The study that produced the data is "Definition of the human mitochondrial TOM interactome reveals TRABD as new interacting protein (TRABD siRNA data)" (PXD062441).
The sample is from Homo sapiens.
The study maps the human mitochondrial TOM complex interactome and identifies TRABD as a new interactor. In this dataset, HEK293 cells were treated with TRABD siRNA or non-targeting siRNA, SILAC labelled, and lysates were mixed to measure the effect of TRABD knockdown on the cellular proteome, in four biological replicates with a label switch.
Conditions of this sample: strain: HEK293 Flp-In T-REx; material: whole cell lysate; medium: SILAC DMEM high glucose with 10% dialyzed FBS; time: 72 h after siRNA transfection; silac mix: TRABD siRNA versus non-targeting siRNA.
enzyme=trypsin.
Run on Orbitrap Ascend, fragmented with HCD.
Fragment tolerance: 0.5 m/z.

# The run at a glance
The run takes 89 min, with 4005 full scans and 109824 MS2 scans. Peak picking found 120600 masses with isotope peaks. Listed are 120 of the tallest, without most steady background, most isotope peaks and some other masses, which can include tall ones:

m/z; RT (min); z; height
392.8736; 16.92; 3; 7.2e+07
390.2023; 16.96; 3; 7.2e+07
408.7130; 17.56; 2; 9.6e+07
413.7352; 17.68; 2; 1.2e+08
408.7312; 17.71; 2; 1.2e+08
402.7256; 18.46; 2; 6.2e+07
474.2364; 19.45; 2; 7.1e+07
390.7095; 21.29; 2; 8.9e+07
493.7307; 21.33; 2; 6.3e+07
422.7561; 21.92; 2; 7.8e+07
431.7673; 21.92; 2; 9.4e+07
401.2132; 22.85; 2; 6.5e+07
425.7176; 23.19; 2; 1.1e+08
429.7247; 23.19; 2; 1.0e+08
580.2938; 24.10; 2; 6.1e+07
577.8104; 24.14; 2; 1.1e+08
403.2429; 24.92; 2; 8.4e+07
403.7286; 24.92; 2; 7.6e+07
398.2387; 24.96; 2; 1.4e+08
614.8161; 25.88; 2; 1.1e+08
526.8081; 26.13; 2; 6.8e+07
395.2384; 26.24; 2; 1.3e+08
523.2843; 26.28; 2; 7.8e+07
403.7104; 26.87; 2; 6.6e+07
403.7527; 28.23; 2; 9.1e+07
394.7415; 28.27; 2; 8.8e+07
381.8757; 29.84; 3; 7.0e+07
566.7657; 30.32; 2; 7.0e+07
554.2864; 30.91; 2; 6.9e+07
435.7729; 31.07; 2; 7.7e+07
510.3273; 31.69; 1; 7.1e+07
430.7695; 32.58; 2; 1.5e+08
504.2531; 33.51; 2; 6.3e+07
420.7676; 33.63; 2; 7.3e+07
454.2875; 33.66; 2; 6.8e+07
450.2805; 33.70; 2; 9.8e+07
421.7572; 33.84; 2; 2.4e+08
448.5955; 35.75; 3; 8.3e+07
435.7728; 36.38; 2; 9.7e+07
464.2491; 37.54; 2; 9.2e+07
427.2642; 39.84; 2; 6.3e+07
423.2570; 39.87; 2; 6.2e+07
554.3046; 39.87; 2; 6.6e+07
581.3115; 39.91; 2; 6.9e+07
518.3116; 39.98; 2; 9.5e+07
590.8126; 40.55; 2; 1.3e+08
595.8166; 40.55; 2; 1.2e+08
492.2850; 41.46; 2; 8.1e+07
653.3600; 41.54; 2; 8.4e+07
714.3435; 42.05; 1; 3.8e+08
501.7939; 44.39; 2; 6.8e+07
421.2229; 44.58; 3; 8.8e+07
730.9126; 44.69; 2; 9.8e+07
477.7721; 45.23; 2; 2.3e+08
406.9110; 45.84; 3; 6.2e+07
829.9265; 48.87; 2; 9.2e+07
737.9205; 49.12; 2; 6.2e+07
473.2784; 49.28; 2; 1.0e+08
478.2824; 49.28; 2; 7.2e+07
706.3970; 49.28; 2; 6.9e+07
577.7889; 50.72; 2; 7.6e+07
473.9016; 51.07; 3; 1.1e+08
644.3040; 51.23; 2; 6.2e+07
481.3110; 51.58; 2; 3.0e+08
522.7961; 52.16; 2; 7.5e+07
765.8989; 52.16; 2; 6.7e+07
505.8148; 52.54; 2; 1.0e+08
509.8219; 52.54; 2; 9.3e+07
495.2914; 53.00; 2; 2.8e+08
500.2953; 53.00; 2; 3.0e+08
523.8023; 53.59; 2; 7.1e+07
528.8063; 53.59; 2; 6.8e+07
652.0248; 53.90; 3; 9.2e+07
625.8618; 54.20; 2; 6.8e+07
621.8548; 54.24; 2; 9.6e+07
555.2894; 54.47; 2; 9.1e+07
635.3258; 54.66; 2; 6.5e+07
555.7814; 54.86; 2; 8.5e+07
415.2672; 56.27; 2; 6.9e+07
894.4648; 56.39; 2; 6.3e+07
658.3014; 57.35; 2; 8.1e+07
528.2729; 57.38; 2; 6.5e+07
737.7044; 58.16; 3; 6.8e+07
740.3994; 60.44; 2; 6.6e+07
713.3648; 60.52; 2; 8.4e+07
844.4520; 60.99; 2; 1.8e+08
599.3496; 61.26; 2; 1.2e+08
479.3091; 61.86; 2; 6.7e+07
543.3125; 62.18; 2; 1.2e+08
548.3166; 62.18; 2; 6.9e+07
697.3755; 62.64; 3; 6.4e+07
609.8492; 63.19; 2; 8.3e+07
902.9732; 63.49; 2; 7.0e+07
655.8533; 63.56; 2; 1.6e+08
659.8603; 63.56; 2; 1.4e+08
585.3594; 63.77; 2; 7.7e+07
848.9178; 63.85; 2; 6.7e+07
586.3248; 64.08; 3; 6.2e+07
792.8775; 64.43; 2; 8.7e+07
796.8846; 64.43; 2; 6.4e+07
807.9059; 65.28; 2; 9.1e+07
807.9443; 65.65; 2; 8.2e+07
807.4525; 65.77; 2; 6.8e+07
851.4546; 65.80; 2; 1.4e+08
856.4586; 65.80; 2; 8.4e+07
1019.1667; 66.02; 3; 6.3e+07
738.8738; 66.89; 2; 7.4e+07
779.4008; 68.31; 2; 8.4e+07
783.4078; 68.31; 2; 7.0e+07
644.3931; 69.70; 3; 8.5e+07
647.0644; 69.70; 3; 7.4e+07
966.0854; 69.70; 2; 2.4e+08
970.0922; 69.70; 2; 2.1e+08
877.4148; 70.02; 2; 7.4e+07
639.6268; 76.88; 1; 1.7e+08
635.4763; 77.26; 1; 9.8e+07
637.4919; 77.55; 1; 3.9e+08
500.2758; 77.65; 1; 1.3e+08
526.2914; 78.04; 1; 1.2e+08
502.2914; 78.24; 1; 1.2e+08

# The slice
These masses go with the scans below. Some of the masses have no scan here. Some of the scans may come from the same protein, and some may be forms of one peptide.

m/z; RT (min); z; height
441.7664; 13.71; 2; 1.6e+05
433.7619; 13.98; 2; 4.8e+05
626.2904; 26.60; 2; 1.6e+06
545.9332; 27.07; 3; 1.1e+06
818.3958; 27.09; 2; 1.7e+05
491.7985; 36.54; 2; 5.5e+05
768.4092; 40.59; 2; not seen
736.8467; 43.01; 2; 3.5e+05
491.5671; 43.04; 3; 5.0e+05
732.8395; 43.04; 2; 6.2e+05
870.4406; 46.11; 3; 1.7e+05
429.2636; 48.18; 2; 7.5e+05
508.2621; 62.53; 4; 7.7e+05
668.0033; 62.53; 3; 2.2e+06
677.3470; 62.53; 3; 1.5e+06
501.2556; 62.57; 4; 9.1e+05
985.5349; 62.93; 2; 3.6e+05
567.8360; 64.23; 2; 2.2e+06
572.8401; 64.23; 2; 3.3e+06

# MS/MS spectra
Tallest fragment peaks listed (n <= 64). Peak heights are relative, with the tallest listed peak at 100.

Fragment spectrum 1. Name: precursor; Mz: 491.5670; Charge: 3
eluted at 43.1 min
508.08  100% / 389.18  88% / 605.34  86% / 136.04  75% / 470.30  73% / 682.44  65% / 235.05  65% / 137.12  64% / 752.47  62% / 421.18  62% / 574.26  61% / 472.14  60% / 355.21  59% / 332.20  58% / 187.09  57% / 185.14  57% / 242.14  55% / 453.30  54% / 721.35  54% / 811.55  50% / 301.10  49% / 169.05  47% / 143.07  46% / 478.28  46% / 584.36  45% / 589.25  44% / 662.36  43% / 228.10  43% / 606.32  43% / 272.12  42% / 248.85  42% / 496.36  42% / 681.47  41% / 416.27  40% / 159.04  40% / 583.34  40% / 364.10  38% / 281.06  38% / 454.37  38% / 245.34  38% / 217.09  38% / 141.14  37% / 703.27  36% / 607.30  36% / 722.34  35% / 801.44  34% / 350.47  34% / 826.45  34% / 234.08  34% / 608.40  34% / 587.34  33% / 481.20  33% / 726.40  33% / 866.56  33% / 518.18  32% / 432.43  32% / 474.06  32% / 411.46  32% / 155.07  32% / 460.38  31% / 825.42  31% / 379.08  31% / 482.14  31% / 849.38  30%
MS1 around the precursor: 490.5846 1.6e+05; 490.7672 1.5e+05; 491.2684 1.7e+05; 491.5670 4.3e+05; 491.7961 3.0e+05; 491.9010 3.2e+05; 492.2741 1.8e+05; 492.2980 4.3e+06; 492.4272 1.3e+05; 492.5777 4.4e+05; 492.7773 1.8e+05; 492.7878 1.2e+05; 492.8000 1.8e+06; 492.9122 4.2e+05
Marked peaks: 155.07 y1, 242.14 y2, 389.18 y3, 518.18 y4, 605.34 y5, 235.05 b2, 421.18 b4, 721.35 b7, 478.28 b9^2+, 606.32 y5 isotope
Best match: HPDASVNFSEFSK[+8.0142], confident
Protein: High mobility group protein B1 (HMGB1, P09429)

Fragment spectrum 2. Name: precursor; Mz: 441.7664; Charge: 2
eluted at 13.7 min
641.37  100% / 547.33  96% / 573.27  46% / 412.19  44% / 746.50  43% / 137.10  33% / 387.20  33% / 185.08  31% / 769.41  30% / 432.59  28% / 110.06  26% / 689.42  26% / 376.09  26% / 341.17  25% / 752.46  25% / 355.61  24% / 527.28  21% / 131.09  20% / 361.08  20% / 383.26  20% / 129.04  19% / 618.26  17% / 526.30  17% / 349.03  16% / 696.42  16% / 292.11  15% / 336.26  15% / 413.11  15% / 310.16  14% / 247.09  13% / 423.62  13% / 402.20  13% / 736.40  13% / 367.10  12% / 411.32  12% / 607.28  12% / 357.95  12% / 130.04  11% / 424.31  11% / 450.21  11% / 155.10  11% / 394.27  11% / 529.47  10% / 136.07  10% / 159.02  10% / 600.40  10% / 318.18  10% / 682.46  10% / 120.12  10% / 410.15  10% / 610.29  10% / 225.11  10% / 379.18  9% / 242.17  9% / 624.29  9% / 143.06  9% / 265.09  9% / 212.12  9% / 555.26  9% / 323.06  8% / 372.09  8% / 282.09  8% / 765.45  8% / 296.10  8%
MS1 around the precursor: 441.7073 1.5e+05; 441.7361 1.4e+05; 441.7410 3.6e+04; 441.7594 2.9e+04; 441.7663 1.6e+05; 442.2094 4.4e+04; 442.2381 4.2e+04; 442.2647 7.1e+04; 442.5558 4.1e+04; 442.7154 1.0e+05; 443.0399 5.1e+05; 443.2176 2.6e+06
Marked peaks: 185.08 y1, 282.09 y2, 379.18 y3, 450.21 y4, 547.33 y5, 618.26 y6, 689.42 y7, 746.50 y8, 265.09 b3, 336.26 b4, 247.09 b3-H2O, 318.18 b4-H2O
Best match: K[+8.0142]GAAPAPPR[+10.0083], confident
Protein: Treacle protein (TCOF1, Q13428)

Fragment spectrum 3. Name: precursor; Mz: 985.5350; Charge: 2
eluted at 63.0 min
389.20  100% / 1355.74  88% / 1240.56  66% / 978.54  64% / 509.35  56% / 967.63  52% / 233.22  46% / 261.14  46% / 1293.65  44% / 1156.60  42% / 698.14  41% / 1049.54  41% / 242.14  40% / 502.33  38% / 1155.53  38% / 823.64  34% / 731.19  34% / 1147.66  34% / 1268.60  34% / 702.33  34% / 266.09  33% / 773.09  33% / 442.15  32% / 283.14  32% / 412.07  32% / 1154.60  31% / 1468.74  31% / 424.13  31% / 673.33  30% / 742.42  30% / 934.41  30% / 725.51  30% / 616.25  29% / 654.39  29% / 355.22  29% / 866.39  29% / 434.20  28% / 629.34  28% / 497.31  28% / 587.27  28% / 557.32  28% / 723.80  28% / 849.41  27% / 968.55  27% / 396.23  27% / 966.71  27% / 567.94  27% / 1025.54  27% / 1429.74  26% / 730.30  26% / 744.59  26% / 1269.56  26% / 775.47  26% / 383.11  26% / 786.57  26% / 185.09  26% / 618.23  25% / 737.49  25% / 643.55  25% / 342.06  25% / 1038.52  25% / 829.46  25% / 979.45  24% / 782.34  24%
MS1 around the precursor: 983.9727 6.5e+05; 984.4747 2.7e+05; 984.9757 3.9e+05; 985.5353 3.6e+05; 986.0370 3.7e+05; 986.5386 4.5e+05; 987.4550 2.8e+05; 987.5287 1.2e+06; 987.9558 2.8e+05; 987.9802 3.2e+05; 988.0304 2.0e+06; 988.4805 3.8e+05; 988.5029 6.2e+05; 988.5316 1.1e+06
Marked peaks: 283.14 y2, 396.23 y3, 509.35 y4, 823.64 y7, 1025.54 y9, 1268.60 y11, 1355.74 y12, 1468.74 y13, 261.14 b2, 389.20 b3, 502.33 b4, 702.33 b6, 1147.66 b10, 233.22 a2, 1269.56 y11 isotope
Best match: FIQLLSDQSDQSVLIQK[+8.0142], confident
Protein: Importin-7 (IPO7, O95373)

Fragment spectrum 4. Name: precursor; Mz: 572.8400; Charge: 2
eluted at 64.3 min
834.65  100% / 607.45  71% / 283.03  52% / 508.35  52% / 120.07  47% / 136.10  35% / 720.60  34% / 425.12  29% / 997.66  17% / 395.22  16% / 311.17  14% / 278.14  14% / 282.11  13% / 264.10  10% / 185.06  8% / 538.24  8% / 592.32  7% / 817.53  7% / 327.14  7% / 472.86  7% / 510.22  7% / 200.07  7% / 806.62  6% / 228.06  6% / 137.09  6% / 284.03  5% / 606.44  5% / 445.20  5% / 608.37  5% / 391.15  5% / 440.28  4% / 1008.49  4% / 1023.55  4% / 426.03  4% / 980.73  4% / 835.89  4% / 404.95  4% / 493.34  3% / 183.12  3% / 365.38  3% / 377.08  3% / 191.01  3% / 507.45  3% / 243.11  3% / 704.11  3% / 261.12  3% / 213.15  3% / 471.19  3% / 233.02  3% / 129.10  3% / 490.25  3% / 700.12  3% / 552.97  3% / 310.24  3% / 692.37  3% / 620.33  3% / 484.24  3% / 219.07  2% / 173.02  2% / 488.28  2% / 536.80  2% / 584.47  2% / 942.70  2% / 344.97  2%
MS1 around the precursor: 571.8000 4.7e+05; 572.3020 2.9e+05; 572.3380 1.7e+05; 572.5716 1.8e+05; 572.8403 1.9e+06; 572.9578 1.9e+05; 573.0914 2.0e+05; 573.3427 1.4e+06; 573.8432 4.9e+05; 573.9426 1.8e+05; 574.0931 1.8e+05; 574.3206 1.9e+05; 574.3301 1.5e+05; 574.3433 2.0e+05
Marked peaks: 185.06 y1, 282.11 y2, 395.22 y3, 508.35 y4, 607.45 y5, 720.60 y6, 834.65 y7, 997.66 y8, 311.17 b2, 425.12 b3, 538.24 b4, 264.10 y2-H2O, 817.53 y7-NH3, 620.33 b5-NH3, 283.03 a2, 136.10 Imm-Y, 426.03 b3 isotope, 608.37 y5 isotope
Best match: FYNLVLLPR[+10.0083], confident
Protein: Bystin (BYSL, Q13895)

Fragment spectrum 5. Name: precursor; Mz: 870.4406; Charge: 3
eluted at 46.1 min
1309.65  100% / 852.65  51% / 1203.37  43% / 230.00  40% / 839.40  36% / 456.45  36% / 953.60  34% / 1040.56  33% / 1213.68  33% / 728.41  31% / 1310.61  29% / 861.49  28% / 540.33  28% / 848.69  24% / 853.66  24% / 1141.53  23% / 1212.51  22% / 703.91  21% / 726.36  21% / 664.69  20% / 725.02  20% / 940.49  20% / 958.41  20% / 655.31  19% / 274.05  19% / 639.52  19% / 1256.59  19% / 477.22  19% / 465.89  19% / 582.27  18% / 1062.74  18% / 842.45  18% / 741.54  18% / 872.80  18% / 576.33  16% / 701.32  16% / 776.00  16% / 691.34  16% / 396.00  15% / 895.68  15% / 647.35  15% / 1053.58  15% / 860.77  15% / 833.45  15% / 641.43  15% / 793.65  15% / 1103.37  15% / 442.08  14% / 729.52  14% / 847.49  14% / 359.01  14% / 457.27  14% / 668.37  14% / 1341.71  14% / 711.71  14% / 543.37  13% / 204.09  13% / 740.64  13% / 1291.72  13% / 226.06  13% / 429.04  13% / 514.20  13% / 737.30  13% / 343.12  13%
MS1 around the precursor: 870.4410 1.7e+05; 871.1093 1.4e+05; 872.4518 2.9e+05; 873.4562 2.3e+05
Marked peaks: 226.06 y2, 540.33 y5, 641.43 y6, 728.41 y7, 953.60 y9, 477.22 y9^2+, 1040.56 y10, 1141.53 y11, 1212.51 y12, 1309.65 y13, 655.31 y13^2+, 230.00 b2, 839.40 y8-NH3, 729.52 y7 isotope, 1310.61 y13 isotope
Best match: TQPSSGVDSAVGTLPATSPQSTSVQAK[+8.0142], probable
Protein: Treacle protein (TCOF1, Q13428)

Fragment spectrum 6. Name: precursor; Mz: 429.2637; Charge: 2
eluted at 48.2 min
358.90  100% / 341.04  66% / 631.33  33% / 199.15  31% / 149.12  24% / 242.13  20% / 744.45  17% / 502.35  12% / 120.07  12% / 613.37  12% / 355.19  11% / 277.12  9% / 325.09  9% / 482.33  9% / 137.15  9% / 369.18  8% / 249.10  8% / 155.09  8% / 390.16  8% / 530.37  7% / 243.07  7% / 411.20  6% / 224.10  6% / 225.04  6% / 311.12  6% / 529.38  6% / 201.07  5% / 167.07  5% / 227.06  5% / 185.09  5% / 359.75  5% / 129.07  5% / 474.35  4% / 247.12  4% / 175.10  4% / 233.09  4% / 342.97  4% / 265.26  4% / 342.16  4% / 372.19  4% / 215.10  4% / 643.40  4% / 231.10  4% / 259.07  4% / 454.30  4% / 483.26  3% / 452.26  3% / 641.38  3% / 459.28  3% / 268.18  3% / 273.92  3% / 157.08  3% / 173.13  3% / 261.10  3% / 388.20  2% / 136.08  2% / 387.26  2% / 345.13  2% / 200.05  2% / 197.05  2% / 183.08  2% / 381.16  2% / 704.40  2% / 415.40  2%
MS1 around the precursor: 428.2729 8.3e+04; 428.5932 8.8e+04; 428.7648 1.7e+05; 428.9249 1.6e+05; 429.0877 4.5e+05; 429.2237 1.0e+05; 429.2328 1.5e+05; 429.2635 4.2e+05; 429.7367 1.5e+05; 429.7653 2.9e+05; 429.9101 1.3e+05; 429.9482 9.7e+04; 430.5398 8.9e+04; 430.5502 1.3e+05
Marked peaks: 155.09 y1, 242.13 y2, 355.19 y3, 502.35 y4, 631.33 y5, 744.45 y6, 227.06 b2, 137.15 y1-H2O, 224.10 y2-H2O, 613.37 y5-H2O, 199.15 a2, 120.07 Imm-F
Best match: LIEFLSK[+8.0142], confident
Protein: Calcium-binding protein 39 (CAB39, Q9Y376)

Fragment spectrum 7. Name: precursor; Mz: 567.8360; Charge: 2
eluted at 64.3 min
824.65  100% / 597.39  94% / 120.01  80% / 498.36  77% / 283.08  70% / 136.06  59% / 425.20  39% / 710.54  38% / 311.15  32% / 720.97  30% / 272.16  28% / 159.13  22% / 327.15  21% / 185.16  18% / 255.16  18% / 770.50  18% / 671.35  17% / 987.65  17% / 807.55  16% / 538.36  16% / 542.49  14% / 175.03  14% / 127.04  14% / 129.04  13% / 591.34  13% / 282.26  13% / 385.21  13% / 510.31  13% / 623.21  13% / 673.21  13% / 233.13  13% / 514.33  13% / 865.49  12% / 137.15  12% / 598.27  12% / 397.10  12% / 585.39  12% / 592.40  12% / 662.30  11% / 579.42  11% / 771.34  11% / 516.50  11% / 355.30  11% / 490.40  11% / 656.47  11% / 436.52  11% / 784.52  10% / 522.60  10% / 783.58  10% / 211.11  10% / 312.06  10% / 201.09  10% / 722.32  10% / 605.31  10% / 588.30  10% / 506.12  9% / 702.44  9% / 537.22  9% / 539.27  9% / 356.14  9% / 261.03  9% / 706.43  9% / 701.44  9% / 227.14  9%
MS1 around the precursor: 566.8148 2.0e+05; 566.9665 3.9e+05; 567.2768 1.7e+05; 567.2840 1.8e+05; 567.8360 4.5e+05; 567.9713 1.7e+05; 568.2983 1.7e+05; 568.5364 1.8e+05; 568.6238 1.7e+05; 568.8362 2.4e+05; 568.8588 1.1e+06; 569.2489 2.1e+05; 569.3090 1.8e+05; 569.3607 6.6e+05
Against scan 4, the neutral mass is about 10.01 Da lighter. Shared peaks include that scan's b2, b3 and b4. Shifted by that mass: that scan's y1 to 175.03, y2 to 272.16, y3 to 385.21, y4 to 498.36, y5 to 597.39.
Marked peaks: 175.03 y1, 272.16 y2, 385.21 y3, 498.36 y4, 597.39 y5, 710.54 y6, 824.65 y7, 987.65 y8, 311.15 b2, 425.20 b3, 538.36 b4, 255.16 y2-NH3, 807.55 y7-NH3, 283.08 a2, 510.31 a4, 136.06 Imm-Y, 598.27 y5 isotope
Best match: FYNLVLLPR, confident
Protein: Bystin (BYSL, Q13895)

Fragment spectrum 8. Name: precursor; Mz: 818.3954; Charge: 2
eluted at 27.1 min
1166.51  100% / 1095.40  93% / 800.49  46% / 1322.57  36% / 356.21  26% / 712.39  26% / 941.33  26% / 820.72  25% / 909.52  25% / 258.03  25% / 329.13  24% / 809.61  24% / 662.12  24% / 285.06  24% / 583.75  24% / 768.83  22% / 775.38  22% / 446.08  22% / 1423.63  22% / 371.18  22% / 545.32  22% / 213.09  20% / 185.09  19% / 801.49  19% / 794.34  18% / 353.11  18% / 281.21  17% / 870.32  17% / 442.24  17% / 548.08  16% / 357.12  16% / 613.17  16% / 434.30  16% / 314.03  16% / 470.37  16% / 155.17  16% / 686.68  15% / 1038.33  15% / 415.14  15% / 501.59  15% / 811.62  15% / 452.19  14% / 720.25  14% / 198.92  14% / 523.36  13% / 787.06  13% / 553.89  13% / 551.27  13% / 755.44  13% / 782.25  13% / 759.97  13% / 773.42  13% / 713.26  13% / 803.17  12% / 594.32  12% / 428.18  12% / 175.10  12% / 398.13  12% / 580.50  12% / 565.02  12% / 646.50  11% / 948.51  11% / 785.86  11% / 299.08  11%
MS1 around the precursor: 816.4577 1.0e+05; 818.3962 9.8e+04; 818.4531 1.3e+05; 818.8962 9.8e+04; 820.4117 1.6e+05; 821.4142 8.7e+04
Marked peaks: 155.17 y1, 434.30 y4, 594.32 y5, 794.34 y7, 909.52 y8, 1038.33 y9, 1095.40 y10, 1166.51 y11, 583.75 y11^2+, 1322.57 y13, 1423.63 y14, 712.39 y14^2+, 768.83 y15^2+, 213.09 b2, 371.18 b4, 470.37 b5, 353.11 b4-H2O, 452.19 b5-H2O, 523.36 b6-H2O, 185.09 a2, 442.24 a5, 809.61 parent-H2O^2+
Best match: VLTGVAGEDAEC[+57.0215]HAAK[+8.0142], confident
Protein: Importin-7 (IPO7, O95373)

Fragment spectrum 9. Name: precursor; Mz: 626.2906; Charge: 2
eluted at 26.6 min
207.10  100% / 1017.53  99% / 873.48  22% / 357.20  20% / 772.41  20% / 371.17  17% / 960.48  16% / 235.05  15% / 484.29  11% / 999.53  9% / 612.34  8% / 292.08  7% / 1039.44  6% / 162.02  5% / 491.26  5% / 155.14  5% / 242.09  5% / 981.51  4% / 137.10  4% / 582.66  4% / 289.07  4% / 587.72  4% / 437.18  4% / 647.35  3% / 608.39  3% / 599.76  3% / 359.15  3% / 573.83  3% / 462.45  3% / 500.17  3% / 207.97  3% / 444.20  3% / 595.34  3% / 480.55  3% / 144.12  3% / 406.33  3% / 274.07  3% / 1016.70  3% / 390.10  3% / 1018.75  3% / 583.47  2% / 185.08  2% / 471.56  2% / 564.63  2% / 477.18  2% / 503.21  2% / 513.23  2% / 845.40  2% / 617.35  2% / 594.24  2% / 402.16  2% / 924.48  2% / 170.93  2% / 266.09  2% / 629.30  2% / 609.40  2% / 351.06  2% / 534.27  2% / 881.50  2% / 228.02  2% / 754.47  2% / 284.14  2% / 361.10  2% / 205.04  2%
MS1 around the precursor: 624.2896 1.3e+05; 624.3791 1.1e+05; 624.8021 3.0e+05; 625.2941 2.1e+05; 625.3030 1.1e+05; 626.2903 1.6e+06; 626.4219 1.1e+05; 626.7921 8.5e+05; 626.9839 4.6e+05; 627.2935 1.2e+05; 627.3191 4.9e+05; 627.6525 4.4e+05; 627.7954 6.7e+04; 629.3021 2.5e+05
Marked peaks: 155.14 y1, 284.14 y2, 371.17 y3, 484.29 y4, 612.34 y5, 772.41 y6, 873.48 y7, 437.18 y7^2+, 960.48 y8, 1017.53 y9, 235.05 b2, 292.08 b3, 137.10 y1-H2O, 266.09 y2-H2O, 594.24 y5-H2O, 595.34 y5-NH3, 754.47 y6-H2O, 999.53 y9-H2O, 274.07 b3-H2O, 207.10 a2, 617.35 parent-H2O^2+
Best match: SFGSTC[+57.0215]QLSEK[+8.0142], confident
Protein: DNA topoisomerase 2-alpha (TOP2A, P11388)

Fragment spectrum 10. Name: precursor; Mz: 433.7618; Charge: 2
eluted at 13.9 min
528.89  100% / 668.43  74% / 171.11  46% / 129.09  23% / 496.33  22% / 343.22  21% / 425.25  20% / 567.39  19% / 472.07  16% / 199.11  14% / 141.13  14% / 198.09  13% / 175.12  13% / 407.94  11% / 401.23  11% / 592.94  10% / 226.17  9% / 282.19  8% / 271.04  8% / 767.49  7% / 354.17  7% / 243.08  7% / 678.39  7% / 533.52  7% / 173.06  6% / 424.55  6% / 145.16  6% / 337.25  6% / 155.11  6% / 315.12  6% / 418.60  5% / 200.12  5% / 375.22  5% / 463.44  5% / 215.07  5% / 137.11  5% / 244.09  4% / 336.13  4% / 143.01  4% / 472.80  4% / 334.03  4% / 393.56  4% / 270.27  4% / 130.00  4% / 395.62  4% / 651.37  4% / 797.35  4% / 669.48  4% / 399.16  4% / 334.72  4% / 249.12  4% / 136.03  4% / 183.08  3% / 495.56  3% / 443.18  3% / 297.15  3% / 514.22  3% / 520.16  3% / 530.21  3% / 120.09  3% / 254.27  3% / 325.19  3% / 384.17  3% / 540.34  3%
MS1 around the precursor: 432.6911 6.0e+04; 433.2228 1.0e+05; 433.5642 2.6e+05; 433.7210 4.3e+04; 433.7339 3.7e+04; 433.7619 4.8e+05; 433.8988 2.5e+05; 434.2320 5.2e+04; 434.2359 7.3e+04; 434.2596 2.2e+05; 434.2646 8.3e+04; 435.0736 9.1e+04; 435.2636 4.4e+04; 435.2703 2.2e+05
Marked peaks: 155.11 y1, 226.17 y2, 354.17 y3, 425.25 y4, 496.33 y5, 567.39 y6, 668.43 y7, 767.49 y8, 199.11 b2, 137.11 y1-H2O, 337.25 y3-NH3, 651.37 y7-NH3, 282.19 b3-H2O, 171.11 a2, 343.22 a4, 669.48 y7 isotope
Best match: VVTAAAQAK[+8.0142], confident
Protein: Treacle protein (TCOF1, Q13428)

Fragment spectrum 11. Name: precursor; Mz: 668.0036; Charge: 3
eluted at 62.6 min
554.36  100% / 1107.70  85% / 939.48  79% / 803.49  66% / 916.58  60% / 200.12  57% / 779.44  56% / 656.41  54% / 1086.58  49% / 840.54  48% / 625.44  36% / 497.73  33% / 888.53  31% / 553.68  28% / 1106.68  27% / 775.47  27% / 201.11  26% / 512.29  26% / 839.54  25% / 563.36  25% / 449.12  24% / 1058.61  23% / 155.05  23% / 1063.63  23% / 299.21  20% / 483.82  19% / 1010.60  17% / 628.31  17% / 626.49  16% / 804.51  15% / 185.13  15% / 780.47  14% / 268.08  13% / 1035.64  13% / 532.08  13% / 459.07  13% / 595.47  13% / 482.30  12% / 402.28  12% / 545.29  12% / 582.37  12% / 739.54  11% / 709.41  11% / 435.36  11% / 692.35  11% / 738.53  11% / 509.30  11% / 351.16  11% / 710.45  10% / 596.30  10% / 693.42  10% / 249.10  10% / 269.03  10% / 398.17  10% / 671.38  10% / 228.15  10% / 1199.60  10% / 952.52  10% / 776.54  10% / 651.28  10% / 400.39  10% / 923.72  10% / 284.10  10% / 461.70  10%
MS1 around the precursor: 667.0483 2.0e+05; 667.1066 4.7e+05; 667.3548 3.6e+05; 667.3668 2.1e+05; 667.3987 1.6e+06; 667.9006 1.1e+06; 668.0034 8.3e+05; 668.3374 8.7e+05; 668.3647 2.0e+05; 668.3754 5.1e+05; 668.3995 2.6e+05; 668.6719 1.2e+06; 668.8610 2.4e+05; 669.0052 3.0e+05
Marked peaks: 400.39 y3, 563.36 y4, 692.35 y5, 779.44 y6, 939.48 y7, 1086.58 y8, 1199.60 y9, 923.72 y15^2+, 351.16 b3, 509.30 b5, 656.41 b6, 803.49 b7, 402.28 b7^2+, 916.58 b8, 459.07 b8^2+, 1063.63 b9, 738.53 y11-H2O^2+, 775.47 a7, 780.47 y6 isotope, 804.51 b7 isotope
Best match: RPPSAFFLFC[+57.0215]SEYRPK, confident
Protein: High mobility group protein B1 (HMGB1, P09429)

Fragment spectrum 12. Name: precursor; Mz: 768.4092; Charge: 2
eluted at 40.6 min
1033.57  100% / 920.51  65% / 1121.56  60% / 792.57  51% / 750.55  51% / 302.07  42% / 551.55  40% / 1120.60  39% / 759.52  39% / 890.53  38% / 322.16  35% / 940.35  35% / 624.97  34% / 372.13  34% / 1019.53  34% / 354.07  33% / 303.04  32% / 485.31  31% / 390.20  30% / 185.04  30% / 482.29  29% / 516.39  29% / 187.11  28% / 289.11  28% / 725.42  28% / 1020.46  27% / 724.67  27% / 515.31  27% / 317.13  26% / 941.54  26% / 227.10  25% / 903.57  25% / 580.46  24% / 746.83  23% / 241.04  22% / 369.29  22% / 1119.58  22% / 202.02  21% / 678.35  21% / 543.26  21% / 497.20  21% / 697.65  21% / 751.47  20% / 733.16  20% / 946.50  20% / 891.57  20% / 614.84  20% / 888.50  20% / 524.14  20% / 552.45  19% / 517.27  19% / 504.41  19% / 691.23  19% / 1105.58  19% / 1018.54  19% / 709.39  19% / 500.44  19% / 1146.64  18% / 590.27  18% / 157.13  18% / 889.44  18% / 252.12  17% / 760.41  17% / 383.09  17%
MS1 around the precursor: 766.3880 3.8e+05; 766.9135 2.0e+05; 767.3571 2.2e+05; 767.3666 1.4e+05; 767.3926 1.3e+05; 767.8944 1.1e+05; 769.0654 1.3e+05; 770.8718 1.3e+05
Marked peaks: 252.12 y2, 482.29 y4, 678.35 y6, 792.57 y7, 920.51 y8, 1033.57 y9, 1146.64 y10, 202.02 b2, 289.11 b3, 390.20 b4, 185.04 b2-NH3, 372.13 b4-H2O, 485.31 b5-H2O, 759.52 parent-H2O^2+
Best match: NSSTIIQNPVETPK[+8.0142], confident
Protein: Coilin (COIL, P38432)

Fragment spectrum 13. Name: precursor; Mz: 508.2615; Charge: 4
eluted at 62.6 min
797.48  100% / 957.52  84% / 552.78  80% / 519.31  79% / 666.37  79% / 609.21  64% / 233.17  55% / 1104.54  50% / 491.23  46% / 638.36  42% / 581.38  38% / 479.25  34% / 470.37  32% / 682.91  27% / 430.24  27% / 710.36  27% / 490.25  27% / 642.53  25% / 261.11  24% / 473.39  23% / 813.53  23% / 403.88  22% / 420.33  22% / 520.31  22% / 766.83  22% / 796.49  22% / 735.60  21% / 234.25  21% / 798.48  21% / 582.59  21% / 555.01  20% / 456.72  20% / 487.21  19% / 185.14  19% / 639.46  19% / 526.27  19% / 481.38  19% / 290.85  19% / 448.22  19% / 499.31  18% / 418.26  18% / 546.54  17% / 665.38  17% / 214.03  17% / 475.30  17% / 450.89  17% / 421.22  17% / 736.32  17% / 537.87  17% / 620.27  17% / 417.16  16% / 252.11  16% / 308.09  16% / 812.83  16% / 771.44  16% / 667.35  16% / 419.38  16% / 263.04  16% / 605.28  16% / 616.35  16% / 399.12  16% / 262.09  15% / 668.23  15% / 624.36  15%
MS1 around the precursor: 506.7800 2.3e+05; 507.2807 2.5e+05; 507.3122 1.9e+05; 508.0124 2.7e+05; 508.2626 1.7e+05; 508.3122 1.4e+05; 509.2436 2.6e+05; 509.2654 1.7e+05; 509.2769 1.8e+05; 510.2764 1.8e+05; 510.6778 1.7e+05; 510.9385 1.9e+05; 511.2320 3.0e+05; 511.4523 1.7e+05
Marked peaks: 252.11 y2, 418.26 y3, 581.38 y4, 710.36 y5, 797.48 y6, 957.52 y7, 479.25 y7^2+, 1104.54 y8, 552.78 y8^2+, 609.21 y9^2+, 682.91 y10^2+, 448.22 b4, 519.31 b5, 666.37 b6, 813.53 b7, 430.24 b4-H2O, 420.33 a4, 638.36 a6, 520.31 b5 isotope, 667.35 b6 isotope, 798.48 y6 isotope
Best match: R[+10.0083]PPSAFFLFC[+57.0215]SEYR[+10.0083]PK[+8.0142], confident
Protein: High mobility group protein B1 (HMGB1, P09429)

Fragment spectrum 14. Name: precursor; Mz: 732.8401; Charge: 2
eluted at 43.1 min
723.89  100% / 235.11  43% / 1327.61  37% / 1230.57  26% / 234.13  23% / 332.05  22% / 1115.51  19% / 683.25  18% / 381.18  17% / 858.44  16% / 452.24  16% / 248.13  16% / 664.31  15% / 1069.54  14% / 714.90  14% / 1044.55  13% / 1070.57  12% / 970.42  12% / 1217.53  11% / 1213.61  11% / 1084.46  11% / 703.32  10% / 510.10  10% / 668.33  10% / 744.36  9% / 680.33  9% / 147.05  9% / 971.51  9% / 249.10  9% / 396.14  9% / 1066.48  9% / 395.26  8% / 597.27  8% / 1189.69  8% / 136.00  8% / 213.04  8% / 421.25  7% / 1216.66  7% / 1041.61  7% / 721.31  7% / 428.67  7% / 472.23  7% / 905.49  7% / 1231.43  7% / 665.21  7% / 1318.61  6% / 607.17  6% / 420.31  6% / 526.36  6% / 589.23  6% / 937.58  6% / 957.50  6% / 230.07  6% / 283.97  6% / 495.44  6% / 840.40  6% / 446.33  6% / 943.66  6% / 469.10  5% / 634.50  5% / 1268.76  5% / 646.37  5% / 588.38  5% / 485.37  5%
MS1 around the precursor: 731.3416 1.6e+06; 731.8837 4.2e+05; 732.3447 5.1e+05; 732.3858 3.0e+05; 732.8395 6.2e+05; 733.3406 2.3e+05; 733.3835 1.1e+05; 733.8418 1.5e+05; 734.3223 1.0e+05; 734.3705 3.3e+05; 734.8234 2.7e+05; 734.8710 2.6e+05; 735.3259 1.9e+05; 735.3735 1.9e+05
Relative to scan 1, this peptide measures about 8.01 Da lighter. Shared peaks include that scan's b2, b4 and b7. Moved by the same mass: scan 1's y1 to 147.05, y2 to 234.13, y3 to 381.18, y5 to 597.27.
Marked peaks: 147.05 y1, 234.13 y2, 381.18 y3, 597.27 y5, 744.36 y6, 858.44 y7, 957.50 y8, 1044.55 y9, 1115.51 y10, 1230.57 y11, 1327.61 y12, 664.31 y12^2+, 235.11 b2, 421.25 b4, 721.31 b7, 1084.46 b10, 1318.61 b12, 332.05 b3-H2O, 589.23 b6-H2O, 703.32 b7-H2O, 1066.48 b10-H2O, 1213.61 b11-H2O or y11-NH3, 723.89 parent-H2O^2+
Best match: HPDASVNFSEFSK, confident
Protein: High mobility group protein B1 (HMGB1, P09429)

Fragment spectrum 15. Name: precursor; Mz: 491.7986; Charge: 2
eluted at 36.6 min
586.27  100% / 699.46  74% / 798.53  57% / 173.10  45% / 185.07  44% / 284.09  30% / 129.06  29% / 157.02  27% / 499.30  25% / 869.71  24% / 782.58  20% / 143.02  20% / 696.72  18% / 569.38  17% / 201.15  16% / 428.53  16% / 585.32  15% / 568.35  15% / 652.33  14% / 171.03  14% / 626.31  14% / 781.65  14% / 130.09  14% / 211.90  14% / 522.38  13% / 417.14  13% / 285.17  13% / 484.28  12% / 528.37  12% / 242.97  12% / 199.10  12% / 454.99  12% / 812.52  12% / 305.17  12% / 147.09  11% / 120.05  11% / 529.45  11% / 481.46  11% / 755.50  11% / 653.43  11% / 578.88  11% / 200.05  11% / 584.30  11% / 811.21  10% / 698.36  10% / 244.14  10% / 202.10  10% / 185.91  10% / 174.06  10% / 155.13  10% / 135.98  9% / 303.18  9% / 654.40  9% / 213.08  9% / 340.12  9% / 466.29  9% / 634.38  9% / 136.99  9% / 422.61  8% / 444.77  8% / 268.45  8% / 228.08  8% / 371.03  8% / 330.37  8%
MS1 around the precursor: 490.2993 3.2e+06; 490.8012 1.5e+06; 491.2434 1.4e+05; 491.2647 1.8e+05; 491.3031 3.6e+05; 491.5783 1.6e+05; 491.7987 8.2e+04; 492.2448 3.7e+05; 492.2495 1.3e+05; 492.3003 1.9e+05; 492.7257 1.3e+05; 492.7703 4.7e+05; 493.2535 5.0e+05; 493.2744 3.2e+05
Marked peaks: 499.30 y5, 586.27 y6, 699.46 y7, 798.53 y8, 869.71 y9, 284.09 b3, 484.28 b5, 466.29 b5-H2O, 157.02 a2, 185.07 y1 or b2
Best match: IAVISGVGTR[+10.0083], confident
Protein: Elongator complex protein 3 (ELP3, Q9H9T3)

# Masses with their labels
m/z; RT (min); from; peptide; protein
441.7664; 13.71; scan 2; K[+8.0142]GAAPAPPR[+10.0083]; TCOF1
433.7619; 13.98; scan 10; VVTAAAQAK[+8.0142]; TCOF1
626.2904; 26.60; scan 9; SFGSTC[+57.0215]QLSEK[+8.0142]; TOP2A
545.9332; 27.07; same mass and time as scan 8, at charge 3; VLTGVAGEDAEC[+57.0215]HAAK[+8.0142]; IPO7
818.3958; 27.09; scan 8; VLTGVAGEDAEC[+57.0215]HAAK[+8.0142]; IPO7
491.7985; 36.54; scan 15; IAVISGVGTR[+10.0083]; ELP3
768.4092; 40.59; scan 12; NSSTIIQNPVETPK[+8.0142]; COIL
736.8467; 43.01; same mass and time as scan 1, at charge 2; HPDASVNFSEFSK[+8.0142]; HMGB1
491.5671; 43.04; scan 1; HPDASVNFSEFSK[+8.0142]; HMGB1
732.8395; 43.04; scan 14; HPDASVNFSEFSK; HMGB1
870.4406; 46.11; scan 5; TQPSSGVDSAVGTLPATSPQSTSVQAK[+8.0142]; TCOF1
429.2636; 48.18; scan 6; LIEFLSK[+8.0142]; CAB39
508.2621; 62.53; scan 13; R[+10.0083]PPSAFFLFC[+57.0215]SEYR[+10.0083]PK[+8.0142]; HMGB1
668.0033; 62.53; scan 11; RPPSAFFLFC[+57.0215]SEYRPK; HMGB1
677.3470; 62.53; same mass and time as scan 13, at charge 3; R[+10.0083]PPSAFFLFC[+57.0215]SEYR[+10.0083]PK[+8.0142]; HMGB1
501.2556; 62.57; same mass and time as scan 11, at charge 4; RPPSAFFLFC[+57.0215]SEYRPK; HMGB1
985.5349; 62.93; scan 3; FIQLLSDQSDQSVLIQK[+8.0142]; IPO7
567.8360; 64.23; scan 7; FYNLVLLPR; BYSL
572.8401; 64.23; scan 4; FYNLVLLPR[+10.0083]; BYSL

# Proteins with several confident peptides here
- Scans 1, 11, 13 and 14: 2 peptides of High mobility group protein B1 (HMGB1, P09429). These scans cover residues 31-43 and 97-112 of its 215 residues.
- Scans 2, 5 and 10: 3 peptides of Treacle protein (TCOF1, Q13428). These scans cover residues 449-457, 812-820 and 1094-1120 of its 1488 residues.
- Scans 3 and 8: 2 peptides of Importin-7 (IPO7, O95373). These scans cover residues 185-201 and 725-740 of its 1038 residues.